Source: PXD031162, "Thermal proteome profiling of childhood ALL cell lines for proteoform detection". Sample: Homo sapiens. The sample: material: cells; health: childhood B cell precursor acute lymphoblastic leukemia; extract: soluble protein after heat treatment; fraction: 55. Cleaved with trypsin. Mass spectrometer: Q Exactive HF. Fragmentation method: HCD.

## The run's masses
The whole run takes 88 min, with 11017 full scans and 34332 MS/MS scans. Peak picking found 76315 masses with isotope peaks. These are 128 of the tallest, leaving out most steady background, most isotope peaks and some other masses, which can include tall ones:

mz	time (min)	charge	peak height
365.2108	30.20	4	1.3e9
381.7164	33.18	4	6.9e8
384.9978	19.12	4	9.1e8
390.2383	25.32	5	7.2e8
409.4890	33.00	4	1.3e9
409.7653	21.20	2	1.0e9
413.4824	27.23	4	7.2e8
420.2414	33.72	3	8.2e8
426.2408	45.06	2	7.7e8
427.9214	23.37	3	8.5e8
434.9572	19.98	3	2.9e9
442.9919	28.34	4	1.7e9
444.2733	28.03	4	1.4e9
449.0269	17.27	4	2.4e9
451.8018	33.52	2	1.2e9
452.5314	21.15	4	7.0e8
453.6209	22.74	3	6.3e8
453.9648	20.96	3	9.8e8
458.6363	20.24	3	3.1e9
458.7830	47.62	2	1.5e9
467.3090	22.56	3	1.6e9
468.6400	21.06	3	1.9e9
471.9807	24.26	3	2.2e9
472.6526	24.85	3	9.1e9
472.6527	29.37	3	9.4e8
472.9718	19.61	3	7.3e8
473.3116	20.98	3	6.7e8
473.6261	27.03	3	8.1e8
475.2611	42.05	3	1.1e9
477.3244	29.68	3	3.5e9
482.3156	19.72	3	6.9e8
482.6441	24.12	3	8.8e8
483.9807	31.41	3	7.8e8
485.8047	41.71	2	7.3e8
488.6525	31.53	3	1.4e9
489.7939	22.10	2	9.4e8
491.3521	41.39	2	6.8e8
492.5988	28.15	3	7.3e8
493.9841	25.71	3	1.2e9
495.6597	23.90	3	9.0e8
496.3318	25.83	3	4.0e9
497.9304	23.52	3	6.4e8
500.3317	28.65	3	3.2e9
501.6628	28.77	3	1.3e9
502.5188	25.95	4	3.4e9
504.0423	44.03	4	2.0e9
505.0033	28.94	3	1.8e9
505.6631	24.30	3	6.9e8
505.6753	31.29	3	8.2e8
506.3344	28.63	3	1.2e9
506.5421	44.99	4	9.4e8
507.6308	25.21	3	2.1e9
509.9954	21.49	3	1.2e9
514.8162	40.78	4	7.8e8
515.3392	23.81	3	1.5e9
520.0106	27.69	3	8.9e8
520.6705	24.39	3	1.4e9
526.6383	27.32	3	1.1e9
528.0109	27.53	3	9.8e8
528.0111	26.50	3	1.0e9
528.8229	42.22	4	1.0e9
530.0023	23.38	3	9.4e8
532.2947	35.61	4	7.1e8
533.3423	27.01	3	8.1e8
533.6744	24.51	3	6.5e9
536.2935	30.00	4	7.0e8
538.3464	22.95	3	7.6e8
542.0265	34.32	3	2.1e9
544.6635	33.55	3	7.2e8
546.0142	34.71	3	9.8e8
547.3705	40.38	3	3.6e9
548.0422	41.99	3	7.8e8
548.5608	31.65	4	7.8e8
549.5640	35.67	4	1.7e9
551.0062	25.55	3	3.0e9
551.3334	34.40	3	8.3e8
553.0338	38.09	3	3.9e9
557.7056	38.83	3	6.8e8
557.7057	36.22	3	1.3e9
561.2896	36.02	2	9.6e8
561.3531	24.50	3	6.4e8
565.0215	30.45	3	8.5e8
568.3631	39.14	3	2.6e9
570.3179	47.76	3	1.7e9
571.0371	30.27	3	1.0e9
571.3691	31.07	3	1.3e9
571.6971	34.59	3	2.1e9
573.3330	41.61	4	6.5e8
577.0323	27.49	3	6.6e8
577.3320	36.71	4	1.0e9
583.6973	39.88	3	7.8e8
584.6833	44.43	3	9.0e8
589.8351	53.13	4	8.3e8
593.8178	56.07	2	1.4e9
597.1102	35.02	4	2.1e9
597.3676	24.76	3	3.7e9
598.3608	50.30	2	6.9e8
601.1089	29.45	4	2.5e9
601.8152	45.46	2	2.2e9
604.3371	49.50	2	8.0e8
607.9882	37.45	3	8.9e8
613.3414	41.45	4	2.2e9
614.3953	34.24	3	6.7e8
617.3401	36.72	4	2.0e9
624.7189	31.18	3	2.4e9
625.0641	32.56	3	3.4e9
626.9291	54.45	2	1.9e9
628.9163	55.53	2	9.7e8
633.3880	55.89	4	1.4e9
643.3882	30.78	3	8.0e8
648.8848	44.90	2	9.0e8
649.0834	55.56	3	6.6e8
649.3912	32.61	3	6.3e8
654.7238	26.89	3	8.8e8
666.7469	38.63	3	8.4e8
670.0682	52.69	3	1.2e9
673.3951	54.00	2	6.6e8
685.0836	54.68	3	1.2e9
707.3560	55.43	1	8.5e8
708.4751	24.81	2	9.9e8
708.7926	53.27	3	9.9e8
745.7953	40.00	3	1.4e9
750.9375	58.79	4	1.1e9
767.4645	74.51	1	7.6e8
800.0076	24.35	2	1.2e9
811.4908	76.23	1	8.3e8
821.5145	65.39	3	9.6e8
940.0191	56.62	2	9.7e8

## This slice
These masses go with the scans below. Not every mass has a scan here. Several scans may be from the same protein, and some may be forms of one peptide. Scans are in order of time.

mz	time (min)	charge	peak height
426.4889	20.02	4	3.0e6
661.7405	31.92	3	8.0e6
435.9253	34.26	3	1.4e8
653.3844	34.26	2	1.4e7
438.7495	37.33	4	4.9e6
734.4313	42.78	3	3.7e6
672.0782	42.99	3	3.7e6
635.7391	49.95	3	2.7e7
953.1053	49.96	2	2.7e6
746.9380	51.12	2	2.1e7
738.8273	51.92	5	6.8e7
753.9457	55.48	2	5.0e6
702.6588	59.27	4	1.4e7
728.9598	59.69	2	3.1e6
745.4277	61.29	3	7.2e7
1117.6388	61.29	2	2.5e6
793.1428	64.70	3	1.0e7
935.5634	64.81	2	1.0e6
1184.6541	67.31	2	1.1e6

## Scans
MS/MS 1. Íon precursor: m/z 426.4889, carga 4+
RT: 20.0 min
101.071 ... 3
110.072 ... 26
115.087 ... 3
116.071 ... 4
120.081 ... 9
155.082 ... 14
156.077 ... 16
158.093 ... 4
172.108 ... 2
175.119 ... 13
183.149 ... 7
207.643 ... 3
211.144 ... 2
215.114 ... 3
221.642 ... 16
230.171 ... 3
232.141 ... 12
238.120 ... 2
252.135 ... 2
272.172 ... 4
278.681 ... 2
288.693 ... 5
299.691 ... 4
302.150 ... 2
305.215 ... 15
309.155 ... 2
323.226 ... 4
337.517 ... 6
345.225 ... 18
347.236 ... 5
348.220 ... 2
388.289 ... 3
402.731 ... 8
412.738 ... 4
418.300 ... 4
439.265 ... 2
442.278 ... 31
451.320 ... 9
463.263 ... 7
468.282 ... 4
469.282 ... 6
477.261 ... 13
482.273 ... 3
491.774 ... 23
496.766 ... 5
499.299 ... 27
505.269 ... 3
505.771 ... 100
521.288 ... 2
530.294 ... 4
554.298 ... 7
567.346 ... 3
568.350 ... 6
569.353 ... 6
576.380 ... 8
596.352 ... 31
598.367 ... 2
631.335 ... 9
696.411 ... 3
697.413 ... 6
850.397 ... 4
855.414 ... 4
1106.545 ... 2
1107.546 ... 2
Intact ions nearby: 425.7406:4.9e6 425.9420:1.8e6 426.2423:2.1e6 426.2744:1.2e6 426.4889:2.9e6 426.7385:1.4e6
ID: [TMTpro]-HRPEEGPPGPLGR (confidence 99%)
Source protein: Phosphatidylinositol 3,4,5-trisphosphate 5-phosphatase 1 (INPP5D, Q92835)
Peak labels: y1 (175.119); y2 (232.141); y3 (345.225); y5 (499.299); y6 (596.352); b1 (442.278); b1^2 (221.642); b2^2 (299.691); b3^2 (348.220); b4^2 (412.738); b5^2 (477.261); b6^2 (505.771); b6^3 (337.517); b7^2 (554.298); b9^2 (631.335); y1-17 (158.093); y2-17 (215.114); y5-17 (482.273); b6-18^2 (496.766); internal GP (155.082); internal PL-28 (183.149); internal PL (211.144); internal GPP (252.135); internal GPPG (309.155); imm. H (110.072); whole tag (305.215)

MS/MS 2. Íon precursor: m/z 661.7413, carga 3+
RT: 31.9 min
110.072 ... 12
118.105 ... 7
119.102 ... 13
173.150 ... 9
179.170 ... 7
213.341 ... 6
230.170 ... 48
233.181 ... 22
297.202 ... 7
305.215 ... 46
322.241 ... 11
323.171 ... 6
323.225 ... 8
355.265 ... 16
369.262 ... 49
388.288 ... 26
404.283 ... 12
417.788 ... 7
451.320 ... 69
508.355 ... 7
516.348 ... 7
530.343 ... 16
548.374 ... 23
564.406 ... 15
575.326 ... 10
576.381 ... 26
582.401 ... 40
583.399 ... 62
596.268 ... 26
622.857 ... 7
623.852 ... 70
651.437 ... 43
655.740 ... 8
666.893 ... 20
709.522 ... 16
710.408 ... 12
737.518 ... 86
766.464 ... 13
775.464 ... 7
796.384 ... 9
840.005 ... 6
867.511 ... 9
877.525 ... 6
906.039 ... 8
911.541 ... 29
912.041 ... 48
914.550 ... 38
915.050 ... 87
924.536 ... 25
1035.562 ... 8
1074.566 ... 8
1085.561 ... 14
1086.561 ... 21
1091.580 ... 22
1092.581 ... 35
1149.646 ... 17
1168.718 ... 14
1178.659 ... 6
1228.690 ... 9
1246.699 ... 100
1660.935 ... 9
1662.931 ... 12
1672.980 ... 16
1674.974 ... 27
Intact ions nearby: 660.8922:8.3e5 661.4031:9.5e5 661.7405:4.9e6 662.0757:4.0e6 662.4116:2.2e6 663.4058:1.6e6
ID: [TMTpro]-K[TMTpro]PPQGTDSIK[TMTpro] (confidence 99%)
Source protein: Poly(U)-binding-splicing factor PUF60 (PUF60, Q9UHX1)
Peak labels: y1 (451.320); y2 (564.406); y3 (651.437); y4 (766.464); y5 (867.511); y6 (924.536); y8 (1149.646); y8^2 (575.326); y9 (1246.699); y9^2 (623.852); b1 (737.518); b1^2 (369.262); b2^2 (417.788); b4^2 (530.343); b7^2 (666.893); b8^2 (710.408); y7-17 (1035.562); y9-18 (1228.690); a1 (709.522); prec-18^3 (655.740); internal PPQ (323.171); internal PPQGTD (596.268); whole tag (305.215)

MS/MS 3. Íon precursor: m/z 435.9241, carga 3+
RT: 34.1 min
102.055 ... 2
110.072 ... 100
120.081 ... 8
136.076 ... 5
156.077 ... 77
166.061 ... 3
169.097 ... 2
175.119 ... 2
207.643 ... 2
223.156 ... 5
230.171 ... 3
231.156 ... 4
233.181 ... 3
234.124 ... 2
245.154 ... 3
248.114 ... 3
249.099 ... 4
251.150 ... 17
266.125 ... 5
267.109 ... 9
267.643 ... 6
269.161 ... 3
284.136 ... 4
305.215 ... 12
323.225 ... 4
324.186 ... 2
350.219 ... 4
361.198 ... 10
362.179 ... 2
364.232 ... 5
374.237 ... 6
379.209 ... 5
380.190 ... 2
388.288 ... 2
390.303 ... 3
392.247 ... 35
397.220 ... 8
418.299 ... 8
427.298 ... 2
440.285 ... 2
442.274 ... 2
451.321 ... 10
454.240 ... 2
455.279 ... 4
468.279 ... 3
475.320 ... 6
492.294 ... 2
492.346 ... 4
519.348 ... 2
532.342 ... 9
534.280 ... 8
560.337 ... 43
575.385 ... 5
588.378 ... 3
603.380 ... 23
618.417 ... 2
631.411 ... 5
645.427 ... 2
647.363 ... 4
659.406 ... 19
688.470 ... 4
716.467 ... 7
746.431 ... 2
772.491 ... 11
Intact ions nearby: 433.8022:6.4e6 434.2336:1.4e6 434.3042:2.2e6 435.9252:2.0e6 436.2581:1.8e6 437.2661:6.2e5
ID: [TMTpro]-SPAVLHLQH (confidence 99%)
Source protein: Phosphatidylinositol 3,4,5-trisphosphate 5-phosphatase 1 (INPP5D, Q92835)
Peak labels: y1 (156.077); y2 (284.136); y3 (397.220); y4 (534.280); y4^2 (267.643); y5 (647.363); y5^2 (324.186); y6 (746.431); b1 (392.247); b3 (560.337); b4 (659.406); b5 (772.491); b6^2 (455.279); y2-18 (266.125); y2-17 (267.109); y3-18 (379.209); y3-17 (380.190); a3 (532.342); a4 (631.411); internal PA (169.097); internal LH-28 (223.156); internal LH (251.150); internal VLH (350.219); internal LHL (364.232); internal LHLQ (492.294); imm. H (110.072); whole tag (305.215)

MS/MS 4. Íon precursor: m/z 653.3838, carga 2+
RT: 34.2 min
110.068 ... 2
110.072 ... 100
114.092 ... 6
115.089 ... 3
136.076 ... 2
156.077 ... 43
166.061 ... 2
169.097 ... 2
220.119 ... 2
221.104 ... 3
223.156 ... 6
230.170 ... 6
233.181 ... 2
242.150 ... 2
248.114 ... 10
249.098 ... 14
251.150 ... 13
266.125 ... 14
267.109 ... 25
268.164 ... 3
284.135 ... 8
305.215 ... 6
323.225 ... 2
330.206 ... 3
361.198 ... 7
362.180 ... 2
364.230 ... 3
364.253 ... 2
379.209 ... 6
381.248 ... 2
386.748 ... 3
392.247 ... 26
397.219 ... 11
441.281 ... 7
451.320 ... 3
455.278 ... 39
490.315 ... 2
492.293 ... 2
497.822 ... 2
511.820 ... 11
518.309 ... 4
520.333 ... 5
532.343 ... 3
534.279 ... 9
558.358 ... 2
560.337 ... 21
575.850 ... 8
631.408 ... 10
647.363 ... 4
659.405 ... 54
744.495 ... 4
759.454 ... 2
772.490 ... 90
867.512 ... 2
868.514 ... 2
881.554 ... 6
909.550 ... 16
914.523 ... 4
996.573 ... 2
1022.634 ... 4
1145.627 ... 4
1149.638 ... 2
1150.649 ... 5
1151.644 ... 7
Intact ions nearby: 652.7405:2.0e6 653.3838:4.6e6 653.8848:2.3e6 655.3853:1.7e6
The same neutral mass as scan 3, in a different charge state and at about the same time. The peaks in common include that scan's b4, b5, b6^2, y1, y2, y3, y4 and y5.
ID: [TMTpro]-SPAVLHLQH (confidence 99%)
Source protein: Phosphatidylinositol 3,4,5-trisphosphate 5-phosphatase 1 (INPP5D, Q92835)
Peak labels: y1 (156.077); y2 (284.135); y3 (397.219); y4 (534.279); y5 (647.363); y8 (914.523); b1 (392.247); b3 (560.337); b4 (659.405); b5 (772.490); b6 (909.550); b6^2 (455.278); b7 (1022.634); b7^2 (511.820); b8^2 (575.850); y2-18 (266.125); y2-17 (267.109); y3-18 (379.209); a1 (364.253); a3 (532.343); a4 (631.408); a5 (744.495); a6 (881.554); internal PA (169.097); internal LH-28 (223.156); internal LQ (242.150); internal LH (251.150); internal PAV (268.164); internal PAVL (381.248); internal LHLQ (492.293); internal PAVLH (518.309); imm. H (110.072); whole tag (305.215)

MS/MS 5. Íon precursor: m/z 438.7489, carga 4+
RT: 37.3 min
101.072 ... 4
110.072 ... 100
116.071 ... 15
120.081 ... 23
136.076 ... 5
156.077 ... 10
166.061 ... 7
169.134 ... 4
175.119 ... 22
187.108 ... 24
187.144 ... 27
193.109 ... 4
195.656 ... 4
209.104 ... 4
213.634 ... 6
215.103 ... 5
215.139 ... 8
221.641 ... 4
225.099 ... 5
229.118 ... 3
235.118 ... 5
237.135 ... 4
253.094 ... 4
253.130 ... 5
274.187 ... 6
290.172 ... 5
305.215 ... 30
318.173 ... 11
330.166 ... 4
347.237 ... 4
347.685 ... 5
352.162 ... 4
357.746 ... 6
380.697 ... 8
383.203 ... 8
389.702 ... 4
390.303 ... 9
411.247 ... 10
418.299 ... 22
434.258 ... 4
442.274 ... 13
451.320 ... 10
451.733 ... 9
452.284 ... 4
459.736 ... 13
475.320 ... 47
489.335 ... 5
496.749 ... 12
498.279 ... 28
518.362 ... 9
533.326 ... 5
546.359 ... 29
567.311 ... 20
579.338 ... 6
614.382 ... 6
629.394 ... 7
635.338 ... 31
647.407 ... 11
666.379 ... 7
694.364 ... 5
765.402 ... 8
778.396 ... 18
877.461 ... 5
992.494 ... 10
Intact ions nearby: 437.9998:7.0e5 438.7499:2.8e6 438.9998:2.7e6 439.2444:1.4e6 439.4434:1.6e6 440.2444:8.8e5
ID: [TMTpro]-LGATIDVE[Methyl]HSHVR (confidence 90%)
Source protein: Ras-related GTP-binding protein A (RRAGA, Q7L523)
Peak labels: y1 (175.119); y2 (274.187); y3 (411.247); y4 (498.279); y5 (635.338); y5^2 (318.173); y6 (778.396); y6^2 (389.702); y7 (877.461); y8 (992.494); y8^2 (496.749); b1 (418.299); b2 (475.320); b3 (546.359); b4 (647.407); y6-18^2 (380.697); b4-18 (629.394); a1 (390.303); a3 (518.362); internal DV-28 (187.108); internal TI-28 (187.144); internal DV (215.103); internal TI (215.139); internal HS (225.099); internal ID (229.118); internal HV (237.135); internal TID (330.166); imm. H (110.072); whole tag (305.215)

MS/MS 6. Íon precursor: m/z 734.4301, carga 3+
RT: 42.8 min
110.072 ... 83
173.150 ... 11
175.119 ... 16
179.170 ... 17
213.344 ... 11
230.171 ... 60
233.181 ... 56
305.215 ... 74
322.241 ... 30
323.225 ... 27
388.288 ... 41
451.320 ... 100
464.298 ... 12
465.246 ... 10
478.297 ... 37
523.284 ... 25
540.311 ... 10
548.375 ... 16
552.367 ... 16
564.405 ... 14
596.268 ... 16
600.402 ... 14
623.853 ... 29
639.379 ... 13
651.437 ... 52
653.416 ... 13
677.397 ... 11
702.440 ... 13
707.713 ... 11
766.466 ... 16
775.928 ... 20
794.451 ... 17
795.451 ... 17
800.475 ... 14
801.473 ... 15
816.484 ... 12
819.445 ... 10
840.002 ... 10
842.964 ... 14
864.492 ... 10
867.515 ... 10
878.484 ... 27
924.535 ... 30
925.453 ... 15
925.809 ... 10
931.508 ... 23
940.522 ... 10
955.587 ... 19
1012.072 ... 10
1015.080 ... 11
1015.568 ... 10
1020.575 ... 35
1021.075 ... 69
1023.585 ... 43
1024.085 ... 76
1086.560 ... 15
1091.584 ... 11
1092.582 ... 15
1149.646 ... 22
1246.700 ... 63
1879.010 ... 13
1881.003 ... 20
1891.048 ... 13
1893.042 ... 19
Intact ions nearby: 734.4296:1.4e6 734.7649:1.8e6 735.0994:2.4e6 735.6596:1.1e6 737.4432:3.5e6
Against scan 2, this peptide measures about 218.07 Da heavier. Shared peaks include scan 2's y2, y3, y4, y5, y6, y8, y9 and y9^2. Moved by the same mass, divided by the ion's charge: scan 2's b1 to 955.587 (b2 here), b1^2 to 478.297 (b2^2 here), b4^2 to 639.379 (b5^2 here), b7^2 to 775.928 (b8^2 here), b8^2 to 819.445 (b9^2 here).
ID: [TMTpro]-W[Dioxidation]K[TMTpro]PPQGTDSIK[TMTpro] (confidence 90%)
Source protein: Poly(U)-binding-splicing factor PUF60 (PUF60, Q9UHX1)
Peak labels: y1 (451.320); y2 (564.405); y3 (651.437); y4 (766.466); y5 (867.515); y6 (924.535); y8 (1149.646); y9 (1246.700); y9^2 (623.853); y10^2 (840.002); b1 (523.284); b2 (955.587); b2^2 (478.297); b5^2 (639.379); b8^2 (775.928); b9^2 (819.445); internal PPQGTD (596.268); whole tag (305.215)

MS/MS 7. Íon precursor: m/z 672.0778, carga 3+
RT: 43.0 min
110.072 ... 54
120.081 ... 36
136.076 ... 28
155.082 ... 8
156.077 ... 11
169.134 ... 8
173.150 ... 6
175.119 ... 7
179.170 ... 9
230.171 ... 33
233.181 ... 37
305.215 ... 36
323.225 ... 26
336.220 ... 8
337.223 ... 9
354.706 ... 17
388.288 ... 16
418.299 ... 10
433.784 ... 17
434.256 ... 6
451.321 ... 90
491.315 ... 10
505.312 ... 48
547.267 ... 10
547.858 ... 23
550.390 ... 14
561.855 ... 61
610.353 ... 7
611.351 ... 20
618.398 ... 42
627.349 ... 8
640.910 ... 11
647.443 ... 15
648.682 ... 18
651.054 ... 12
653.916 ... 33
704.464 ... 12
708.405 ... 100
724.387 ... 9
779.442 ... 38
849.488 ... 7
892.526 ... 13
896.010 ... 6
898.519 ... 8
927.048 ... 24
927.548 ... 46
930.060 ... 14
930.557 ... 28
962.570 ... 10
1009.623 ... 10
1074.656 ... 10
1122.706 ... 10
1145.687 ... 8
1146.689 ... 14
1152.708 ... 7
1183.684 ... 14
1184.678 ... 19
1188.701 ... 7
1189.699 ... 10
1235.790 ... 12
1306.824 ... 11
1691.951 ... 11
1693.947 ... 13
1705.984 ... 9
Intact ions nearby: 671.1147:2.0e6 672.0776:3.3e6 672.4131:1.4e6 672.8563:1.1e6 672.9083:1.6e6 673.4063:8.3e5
ID: [TMTpro]-K[TMTpro]EE[Methyl]IIAPC[Carbamidomethyl]K[TMTpro] (confidence 85%)
Source protein: Rho-associated protein kinase 2 (ROCK2, O75116)
Peak labels: y1 (451.321); y2 (611.351); y3 (708.405); y3^2 (354.706); y4 (779.442); y5 (892.526); b2^2 (433.784); b3 (1009.623); b3^2 (505.312); b4 (1122.706); b4^2 (561.855); b5 (1235.790); b5^2 (618.398); b6 (1306.824); b6^2 (653.916); whole tag (305.215)

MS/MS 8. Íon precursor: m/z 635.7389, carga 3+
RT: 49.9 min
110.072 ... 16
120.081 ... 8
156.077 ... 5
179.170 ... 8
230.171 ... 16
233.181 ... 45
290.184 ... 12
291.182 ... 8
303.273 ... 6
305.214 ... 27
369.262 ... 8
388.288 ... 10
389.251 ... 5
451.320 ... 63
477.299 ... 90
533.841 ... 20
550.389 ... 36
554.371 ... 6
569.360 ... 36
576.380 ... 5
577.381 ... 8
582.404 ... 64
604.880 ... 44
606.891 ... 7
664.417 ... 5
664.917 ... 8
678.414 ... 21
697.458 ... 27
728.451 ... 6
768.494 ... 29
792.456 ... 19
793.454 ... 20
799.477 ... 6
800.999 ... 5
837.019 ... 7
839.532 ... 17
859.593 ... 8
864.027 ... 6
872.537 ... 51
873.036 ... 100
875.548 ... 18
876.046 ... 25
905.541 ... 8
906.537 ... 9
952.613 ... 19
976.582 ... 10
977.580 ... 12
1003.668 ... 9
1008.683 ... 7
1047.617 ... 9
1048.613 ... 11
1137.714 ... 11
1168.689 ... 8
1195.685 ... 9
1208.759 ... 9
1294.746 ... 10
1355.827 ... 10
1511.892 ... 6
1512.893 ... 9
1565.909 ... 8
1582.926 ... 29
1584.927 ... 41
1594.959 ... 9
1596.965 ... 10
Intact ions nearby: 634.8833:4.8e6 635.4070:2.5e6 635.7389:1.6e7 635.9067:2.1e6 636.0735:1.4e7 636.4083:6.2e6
ID: [TMTpro]-K[TMTpro]TDIAAFVK[TMTpro] (confidence 99%)
Source protein: Dual specificity mitogen-activated protein kinase kinase 3 (MAP2K3, P46734)
Peak labels: y1 (451.320); y2 (550.389); y3 (697.458); y4 (768.494); y5 (839.532); y6 (952.613); y8 (1168.689); b1^2 (369.262); b3^2 (477.299); b4^2 (533.841); b5 (1137.714); b5^2 (569.360); b6 (1208.759); b6^2 (604.880); b7 (1355.827); b7^2 (678.414); imm. F (120.081); whole tag (305.214)

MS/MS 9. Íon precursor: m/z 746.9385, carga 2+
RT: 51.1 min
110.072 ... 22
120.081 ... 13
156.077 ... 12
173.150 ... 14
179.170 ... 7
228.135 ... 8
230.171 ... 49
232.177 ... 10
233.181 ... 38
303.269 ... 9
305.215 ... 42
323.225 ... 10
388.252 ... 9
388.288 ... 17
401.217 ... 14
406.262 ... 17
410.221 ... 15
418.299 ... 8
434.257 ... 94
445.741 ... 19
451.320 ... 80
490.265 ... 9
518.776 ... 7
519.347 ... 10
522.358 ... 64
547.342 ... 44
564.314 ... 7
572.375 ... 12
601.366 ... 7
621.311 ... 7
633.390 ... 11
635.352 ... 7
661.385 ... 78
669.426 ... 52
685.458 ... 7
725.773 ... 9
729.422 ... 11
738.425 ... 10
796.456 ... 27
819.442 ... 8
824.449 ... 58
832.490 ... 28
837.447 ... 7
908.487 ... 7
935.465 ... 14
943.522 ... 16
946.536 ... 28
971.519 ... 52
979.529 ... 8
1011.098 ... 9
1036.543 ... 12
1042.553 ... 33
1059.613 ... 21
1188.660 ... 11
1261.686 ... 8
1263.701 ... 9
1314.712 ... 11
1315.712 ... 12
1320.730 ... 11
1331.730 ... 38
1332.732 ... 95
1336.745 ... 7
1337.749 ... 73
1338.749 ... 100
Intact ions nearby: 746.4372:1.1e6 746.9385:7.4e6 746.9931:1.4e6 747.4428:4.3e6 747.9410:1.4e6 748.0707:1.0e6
ID: [TMTpro]-ELNYFAK[TMTpro] (confidence 99%)
Source protein: Phosphoglycerate kinase 1 (PGK1, P00558)
Peak labels: y1 (451.320); y2 (522.358); y3 (669.426); y4 (832.490); y5 (946.536); y6 (1059.613); b1 (434.257); b2 (547.342); b3 (661.385); b4 (824.449); b5 (971.519); b6 (1042.553); a1 (406.262); a2 (519.347); a3 (633.390); a4 (796.456); a5 (943.522); prec-17^2 (738.425); internal LN (228.135); imm. F (120.081); whole tag (305.215)

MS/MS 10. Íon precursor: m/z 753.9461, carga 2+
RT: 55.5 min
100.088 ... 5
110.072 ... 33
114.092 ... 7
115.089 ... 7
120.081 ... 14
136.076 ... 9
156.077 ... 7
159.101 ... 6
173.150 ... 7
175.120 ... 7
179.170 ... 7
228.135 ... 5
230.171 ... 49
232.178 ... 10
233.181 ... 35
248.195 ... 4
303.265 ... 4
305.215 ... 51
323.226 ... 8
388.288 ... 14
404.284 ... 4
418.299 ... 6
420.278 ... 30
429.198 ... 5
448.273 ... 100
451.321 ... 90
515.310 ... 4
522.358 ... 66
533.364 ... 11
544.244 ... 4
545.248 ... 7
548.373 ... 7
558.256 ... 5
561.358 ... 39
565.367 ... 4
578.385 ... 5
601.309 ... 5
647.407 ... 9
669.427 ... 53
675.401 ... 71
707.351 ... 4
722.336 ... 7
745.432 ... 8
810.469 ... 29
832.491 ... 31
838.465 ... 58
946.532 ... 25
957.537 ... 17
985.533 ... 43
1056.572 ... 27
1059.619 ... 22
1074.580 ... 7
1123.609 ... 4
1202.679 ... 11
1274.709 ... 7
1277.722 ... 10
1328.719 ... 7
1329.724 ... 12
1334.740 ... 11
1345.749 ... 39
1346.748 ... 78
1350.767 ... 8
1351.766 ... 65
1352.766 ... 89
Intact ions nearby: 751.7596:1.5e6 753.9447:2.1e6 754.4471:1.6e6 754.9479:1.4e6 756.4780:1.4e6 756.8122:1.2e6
Compared with scan 9, the neutral mass is about 14.02 Da heavier. The peaks in common include that scan's y1, y2, y3, y4, y5 and y6. Shifted by that mass: that scan's b1 to 448.273, b2 to 561.358, b3 to 675.401, b4 to 838.465, b5 to 985.533.
ID: [TMTpro]-E[Methyl]LNYFAK[TMTpro] (confidence 90%)
Source protein: Phosphoglycerate kinase 1 (PGK1, P00558)
Peak labels: y1 (451.321); y2 (522.358); y3 (669.427); y4 (832.491); y5 (946.532); y6 (1059.619); b1 (448.273); b2 (561.358); b3 (675.401); b4 (838.465); b5 (985.533); b6 (1056.572); a1 (420.278); a2 (533.364); a3 (647.407); a4 (810.469); a5 (957.537); prec-17^2 (745.432); internal LN (228.135); imm. F (120.081); imm. Y (136.076); whole tag (305.215)

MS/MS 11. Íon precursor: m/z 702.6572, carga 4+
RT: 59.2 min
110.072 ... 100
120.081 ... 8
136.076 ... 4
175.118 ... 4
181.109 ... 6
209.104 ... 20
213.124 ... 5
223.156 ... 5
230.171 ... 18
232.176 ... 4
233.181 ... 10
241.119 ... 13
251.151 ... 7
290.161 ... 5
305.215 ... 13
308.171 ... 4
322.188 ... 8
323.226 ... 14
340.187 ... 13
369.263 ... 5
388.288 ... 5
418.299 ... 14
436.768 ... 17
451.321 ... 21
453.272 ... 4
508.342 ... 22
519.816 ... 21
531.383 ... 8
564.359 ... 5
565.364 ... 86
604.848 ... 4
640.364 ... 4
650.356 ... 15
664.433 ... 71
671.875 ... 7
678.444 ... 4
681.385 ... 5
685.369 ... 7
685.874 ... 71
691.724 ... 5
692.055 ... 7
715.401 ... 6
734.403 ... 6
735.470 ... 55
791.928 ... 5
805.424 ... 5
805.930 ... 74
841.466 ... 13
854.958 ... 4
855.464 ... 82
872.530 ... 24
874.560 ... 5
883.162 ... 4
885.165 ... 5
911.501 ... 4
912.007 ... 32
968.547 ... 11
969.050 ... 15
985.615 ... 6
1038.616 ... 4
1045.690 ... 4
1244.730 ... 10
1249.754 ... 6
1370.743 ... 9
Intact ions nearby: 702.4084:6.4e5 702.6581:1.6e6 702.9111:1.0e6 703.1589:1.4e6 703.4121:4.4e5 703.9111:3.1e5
ID: [TMTpro]-K[TMTpro]WDTC[Carbamidomethyl]APE[Methyl]VILHAVGGK[TMTpro] (confidence 90%)
Source protein: 3'(2'),5'-bisphosphate nucleotidase 1 (BPNT1, O95861)
Peak labels: y1 (451.321); y2 (508.342); y3 (565.364); y4 (664.433); y5 (735.470); y6 (872.530); y6^2 (436.768); y7 (985.615); b1^2 (369.263); b3 (1038.616); b3^2 (519.816); b5^2 (650.356); b6 (1370.743); b6^2 (685.874); b7^2 (734.403); b8^2 (805.930); b9^2 (855.464); b10^2 (912.007); b11^2 (968.547); b12^3 (691.724); b13^3 (715.401); internal HA-28 (181.109); internal HA (209.104); internal PE[Methyl]-28 (213.124); internal LH-28 (223.156); internal PE[Methyl] (241.119); internal LH (251.151); internal HAV (308.171); internal LHA (322.188); internal PE[Methyl]V (340.187); internal PE[Methyl]VI (453.272); imm. H (110.072); whole tag (305.215); b12^3 13C (692.055); b11^2 13C (969.050)

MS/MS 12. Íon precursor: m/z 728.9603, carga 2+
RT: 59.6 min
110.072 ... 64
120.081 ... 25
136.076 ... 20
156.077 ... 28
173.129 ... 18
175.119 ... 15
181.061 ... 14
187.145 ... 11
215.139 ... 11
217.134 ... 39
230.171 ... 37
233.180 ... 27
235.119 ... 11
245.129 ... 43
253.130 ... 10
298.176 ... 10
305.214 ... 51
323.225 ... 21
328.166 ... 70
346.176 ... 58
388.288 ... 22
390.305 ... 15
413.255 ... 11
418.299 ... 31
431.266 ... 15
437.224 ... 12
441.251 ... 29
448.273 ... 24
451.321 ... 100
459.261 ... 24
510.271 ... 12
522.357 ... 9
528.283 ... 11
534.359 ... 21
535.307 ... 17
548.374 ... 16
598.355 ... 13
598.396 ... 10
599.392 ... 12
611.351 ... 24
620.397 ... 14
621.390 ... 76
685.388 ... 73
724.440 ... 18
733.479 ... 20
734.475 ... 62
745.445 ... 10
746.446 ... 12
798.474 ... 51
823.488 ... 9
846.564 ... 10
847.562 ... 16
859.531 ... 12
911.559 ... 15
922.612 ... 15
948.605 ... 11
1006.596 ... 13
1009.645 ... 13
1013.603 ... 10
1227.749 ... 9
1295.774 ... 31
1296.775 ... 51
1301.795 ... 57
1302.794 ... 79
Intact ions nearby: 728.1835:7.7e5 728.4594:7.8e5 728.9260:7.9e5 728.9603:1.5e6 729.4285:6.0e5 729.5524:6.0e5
ID: [TMTpro]-LTTLLC[Carbamidomethyl]K[TMTpro] (confidence 80%); else [TMTpro]-LTTILC[Carbamidomethyl]K[TMTpro] (confidence 10%)
Leucine and isoleucine cannot be told apart here.
Source protein: Phosphatidylinositol 3,4,5-trisphosphate 5-phosphatase 1 (INPP5D, Q92835) (or a close relative)
Peak labels, taking the likeliest candidate: y1 (451.321); y2 (611.351); y3 (724.440); b1 (418.299); b3 (620.397); b4 (733.479); b5 (846.564); b6 (1006.596); a1 (390.305); whole tag (305.214)

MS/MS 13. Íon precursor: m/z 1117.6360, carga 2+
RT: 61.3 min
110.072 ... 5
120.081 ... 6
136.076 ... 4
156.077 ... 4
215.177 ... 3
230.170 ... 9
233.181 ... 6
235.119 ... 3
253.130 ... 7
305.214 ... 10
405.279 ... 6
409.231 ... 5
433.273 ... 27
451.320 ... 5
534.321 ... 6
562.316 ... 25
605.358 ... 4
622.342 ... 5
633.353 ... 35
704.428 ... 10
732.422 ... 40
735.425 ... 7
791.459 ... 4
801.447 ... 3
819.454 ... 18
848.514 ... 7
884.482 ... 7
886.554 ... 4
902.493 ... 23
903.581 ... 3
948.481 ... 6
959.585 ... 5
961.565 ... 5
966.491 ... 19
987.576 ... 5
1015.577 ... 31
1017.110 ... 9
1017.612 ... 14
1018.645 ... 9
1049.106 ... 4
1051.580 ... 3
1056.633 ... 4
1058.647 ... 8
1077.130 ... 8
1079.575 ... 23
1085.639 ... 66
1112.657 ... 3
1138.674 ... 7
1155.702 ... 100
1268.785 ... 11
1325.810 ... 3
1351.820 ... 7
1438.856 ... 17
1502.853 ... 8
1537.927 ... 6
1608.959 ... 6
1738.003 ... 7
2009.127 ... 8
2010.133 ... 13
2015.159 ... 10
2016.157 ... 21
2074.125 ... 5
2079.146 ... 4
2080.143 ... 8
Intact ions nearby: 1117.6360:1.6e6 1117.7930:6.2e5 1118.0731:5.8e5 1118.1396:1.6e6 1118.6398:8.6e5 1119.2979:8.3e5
ID: [TMTpro]-QEAVSM[Oxidation]IPPLLLNVRPH (confidence 99%)
Source protein: RNA cytosine C(5)-methyltransferase NSUN2 (NSUN2, Q08J23)
Peak labels: y1 (156.077); y2 (253.130); y3 (409.231); y5 (622.342); y6 (735.425); y7 (848.514); y9 (1058.647); y10 (1155.702); y11 (1268.785); y13 (1502.853); b1 (433.273); b2 (562.316); b3 (633.353); b4 (732.422); b5 (819.454); b6 (966.491); b7 (1079.575); y2-18 (235.119); y10-17 (1138.674); y12-64 (1351.820); y13-64 (1438.856); y14-64 (1537.927); y15-64 (1608.959); y16-64 (1738.003); b5-18 (801.447); b6-64 (902.493); b6-18 (948.481); b7-64 (1015.577); a1 (405.279); a2 (534.321); a3 (605.358); a4 (704.428); a5 (791.459); a7 (1051.580); prec-64^2 (1085.639); imm. H (110.072); whole tag (305.214)

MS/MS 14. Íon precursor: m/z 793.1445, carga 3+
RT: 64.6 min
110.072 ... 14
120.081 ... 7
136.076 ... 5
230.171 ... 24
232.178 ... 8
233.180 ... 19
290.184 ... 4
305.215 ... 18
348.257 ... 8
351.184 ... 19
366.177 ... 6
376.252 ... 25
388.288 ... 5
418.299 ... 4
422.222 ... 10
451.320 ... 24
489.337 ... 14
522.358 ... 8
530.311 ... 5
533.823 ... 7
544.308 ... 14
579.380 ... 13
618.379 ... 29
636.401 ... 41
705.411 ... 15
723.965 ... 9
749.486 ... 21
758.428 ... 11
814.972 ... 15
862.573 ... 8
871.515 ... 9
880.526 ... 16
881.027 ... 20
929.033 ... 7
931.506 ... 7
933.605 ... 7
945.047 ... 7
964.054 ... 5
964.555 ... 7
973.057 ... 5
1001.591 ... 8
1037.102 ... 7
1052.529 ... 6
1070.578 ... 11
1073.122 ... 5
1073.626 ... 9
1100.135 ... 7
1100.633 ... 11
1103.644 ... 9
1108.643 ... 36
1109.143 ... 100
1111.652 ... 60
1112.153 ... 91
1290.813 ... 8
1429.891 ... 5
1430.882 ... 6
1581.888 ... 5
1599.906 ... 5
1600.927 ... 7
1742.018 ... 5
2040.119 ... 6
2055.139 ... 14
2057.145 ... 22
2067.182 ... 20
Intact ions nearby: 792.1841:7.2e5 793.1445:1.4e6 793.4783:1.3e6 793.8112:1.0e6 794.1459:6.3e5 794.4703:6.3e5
ID: [TMTpro]-ALESPERPFLAILGGAK[TMTpro] (confidence 99%)
Source protein: Phosphoglycerate kinase 1 (PGK1, P00558)
Peak labels: y1 (451.320); y2 (522.358); y3 (579.380); y4 (636.401); y5 (749.486); y6 (862.573); y7 (933.605); y10 (1290.813); y11^2 (723.965); y14^2 (880.526); y15^2 (945.047); y16^2 (1001.591); b1 (376.252); b2 (489.337); b3 (618.379); b4 (705.411); b6 (931.506); b7^2 (544.308); b11^2 (758.428); b12^2 (814.972); b13 (1742.018); b13^2 (871.515); b16^2 (964.054); y11-17 (1429.891); b7-17 (1070.578); a1 (348.257); imm. F (120.081); whole tag (305.215); y14^2 13C (881.027); b16^2 13C (964.555); y11-17 13C (1430.882)

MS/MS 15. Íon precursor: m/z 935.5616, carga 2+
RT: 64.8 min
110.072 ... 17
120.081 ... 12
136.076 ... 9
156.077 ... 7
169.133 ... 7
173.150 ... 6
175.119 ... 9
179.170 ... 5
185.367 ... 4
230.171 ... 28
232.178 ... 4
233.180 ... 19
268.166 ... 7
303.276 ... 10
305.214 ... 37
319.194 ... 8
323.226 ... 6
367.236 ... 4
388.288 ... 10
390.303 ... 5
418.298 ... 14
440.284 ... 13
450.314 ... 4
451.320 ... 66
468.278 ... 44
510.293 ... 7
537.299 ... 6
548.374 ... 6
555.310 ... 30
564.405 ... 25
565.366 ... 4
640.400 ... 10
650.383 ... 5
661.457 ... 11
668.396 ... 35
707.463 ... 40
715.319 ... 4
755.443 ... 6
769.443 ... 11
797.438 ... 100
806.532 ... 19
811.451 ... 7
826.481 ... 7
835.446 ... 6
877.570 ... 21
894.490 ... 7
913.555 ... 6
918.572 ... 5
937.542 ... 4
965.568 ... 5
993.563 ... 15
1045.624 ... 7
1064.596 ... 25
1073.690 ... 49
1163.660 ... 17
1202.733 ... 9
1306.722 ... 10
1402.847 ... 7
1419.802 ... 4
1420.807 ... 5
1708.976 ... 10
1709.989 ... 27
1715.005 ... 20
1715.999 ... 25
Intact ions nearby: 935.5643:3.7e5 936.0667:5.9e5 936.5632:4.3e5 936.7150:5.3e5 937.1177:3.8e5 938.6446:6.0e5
ID: [TMTpro]-YSLEPVAVE[Methyl]LK[TMTpro] (confidence 90%)
Source protein: Phosphoglycerate kinase 1 (PGK1, P00558)
Peak labels: y1 (451.320); y2 (564.405); y3 (707.463); y4 (806.532); y5 (877.570); y7 (1073.690); y8 (1202.733); y10 (1402.847); b1 (468.278); b2 (555.310); b3 (668.396); b4 (797.438); b5 (894.490); b6 (993.563); b7 (1064.596); b8 (1163.660); b9 (1306.722); b10 (1419.802); b2-18 (537.299); b3-18 (650.383); a1 (440.284); a3 (640.400); a4 (769.443); a6 (965.568); internal PVA (268.166); internal PVAV (367.236); internal PVAVE[Methyl] (510.293); imm. Y (136.076); whole tag (305.214); b10 13C (1420.807)

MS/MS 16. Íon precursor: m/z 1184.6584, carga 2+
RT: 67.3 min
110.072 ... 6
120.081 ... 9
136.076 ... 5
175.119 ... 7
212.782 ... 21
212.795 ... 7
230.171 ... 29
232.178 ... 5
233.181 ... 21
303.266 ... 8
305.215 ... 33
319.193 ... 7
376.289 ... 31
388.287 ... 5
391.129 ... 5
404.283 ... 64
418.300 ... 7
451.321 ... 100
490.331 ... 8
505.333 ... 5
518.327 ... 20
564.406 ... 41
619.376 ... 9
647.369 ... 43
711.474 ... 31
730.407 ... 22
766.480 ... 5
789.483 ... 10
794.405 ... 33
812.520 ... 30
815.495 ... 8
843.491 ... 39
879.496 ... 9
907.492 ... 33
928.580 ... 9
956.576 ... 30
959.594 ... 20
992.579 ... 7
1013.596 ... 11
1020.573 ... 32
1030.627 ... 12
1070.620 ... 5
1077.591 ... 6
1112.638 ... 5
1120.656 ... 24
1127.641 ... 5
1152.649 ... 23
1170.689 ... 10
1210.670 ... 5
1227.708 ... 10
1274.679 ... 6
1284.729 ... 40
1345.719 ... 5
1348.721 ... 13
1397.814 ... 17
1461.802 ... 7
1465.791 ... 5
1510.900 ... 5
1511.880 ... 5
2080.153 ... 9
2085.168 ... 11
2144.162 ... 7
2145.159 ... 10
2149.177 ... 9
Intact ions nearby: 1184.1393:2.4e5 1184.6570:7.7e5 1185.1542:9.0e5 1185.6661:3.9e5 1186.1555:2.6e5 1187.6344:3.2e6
ID: [TMTpro]-VNEM[Oxidation]IIGGGM[Oxidation]AFTFLK[TMTpro] (confidence 90%)
Source protein: Phosphoglycerate kinase 1 (PGK1, P00558)
Peak labels: y1 (451.321); y2 (564.406); y3 (711.474); y4 (812.520); y5 (959.594); y6 (1030.627); y10 (1348.721); y11 (1461.802); b1 (404.283); b2 (518.327); b3 (647.369); b4 (794.405); b5 (907.492); b6 (1020.573); b7 (1077.591); y6-17 (1013.596); y8-64 (1170.689); y9-64 (1227.708); y9-17 (1274.679); y10-64 (1284.729); y11-64 (1397.814); y12-64 (1510.900); b4-64 (730.407); b5-64 (843.491); b6-64 (956.576); b8-64 (1070.620); b9-64 (1127.641); b11-64 (1345.719); a1 (376.289); a2 (490.331); a3 (619.376); a5 (879.496); a6 (992.579); prec-64^2 (1152.649); internal NEM[Oxidation] (391.129); imm. F (120.081); whole tag (305.215)

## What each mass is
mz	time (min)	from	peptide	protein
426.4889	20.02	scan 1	[TMTpro]-HRPEEGPPGPLGR	INPP5D
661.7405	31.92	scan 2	[TMTpro]-K[TMTpro]PPQGTDSIK[TMTpro]	PUF60
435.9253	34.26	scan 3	[TMTpro]-SPAVLHLQH	INPP5D
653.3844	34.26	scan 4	[TMTpro]-SPAVLHLQH	INPP5D
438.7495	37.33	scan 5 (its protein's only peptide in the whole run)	[TMTpro]-LGATIDVE[Methyl]HSHVR	RRAGA (rests on one peptide)
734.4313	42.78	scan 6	[TMTpro]-W[Dioxidation]K[TMTpro]PPQGTDSIK[TMTpro]	PUF60
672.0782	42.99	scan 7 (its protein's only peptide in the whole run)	[TMTpro]-K[TMTpro]EE[Methyl]IIAPC[Carbamidomethyl]K[TMTpro]	ROCK2 (rests on one peptide)
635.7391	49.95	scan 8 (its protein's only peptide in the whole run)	[TMTpro]-K[TMTpro]TDIAAFVK[TMTpro]	MAP2K3 (rests on one peptide)
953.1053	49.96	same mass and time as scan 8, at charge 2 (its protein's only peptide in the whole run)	[TMTpro]-K[TMTpro]TDIAAFVK[TMTpro]	MAP2K3 (rests on one peptide)
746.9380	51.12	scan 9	[TMTpro]-ELNYFAK[TMTpro]	PGK1
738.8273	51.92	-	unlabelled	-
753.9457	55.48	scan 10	[TMTpro]-E[Methyl]LNYFAK[TMTpro]	PGK1
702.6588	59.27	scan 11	[TMTpro]-K[TMTpro]WDTC[Carbamidomethyl]APE[Methyl]VILHAVGGK[TMTpro]	BPNT1
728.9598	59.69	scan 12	[TMTpro]-LTTLLC[Carbamidomethyl]K[TMTpro] (I or L uncertain)	INPP5D (or a close relative)
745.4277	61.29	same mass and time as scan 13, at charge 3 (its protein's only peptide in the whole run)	[TMTpro]-QEAVSM[Oxidation]IPPLLLNVRPH	NSUN2 (rests on one peptide)
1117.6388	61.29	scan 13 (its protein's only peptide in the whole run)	[TMTpro]-QEAVSM[Oxidation]IPPLLLNVRPH	NSUN2 (rests on one peptide)
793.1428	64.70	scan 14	[TMTpro]-ALESPERPFLAILGGAK[TMTpro]	PGK1
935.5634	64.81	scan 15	[TMTpro]-YSLEPVAVE[Methyl]LK[TMTpro]	PGK1
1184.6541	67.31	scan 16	[TMTpro]-VNEM[Oxidation]IIGGGM[Oxidation]AFTFLK[TMTpro]	PGK1

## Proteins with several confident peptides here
- Scans 1, 3, 4 and 12: 3 peptides of Phosphatidylinositol 3,4,5-trisphosphate 5-phosphatase 1 (INPP5D, Q92835). These scans cover residues 212-218, 1147-1155 and 1173-1185 of its 1189 residues. 1 of the peptides could also come from a close relative.
- Scans 2 and 6: 2 peptides of Poly(U)-binding-splicing factor PUF60 (PUF60, Q9UHX1). These scans cover residues 33-43 of its 559 residues.
- Scans 9, 10, 14, 15 and 16: 4 peptides of Phosphoglycerate kinase 1 (PGK1, P00558). These scans cover residues 76-86, 193-216 and 231-246 of its 417 residues.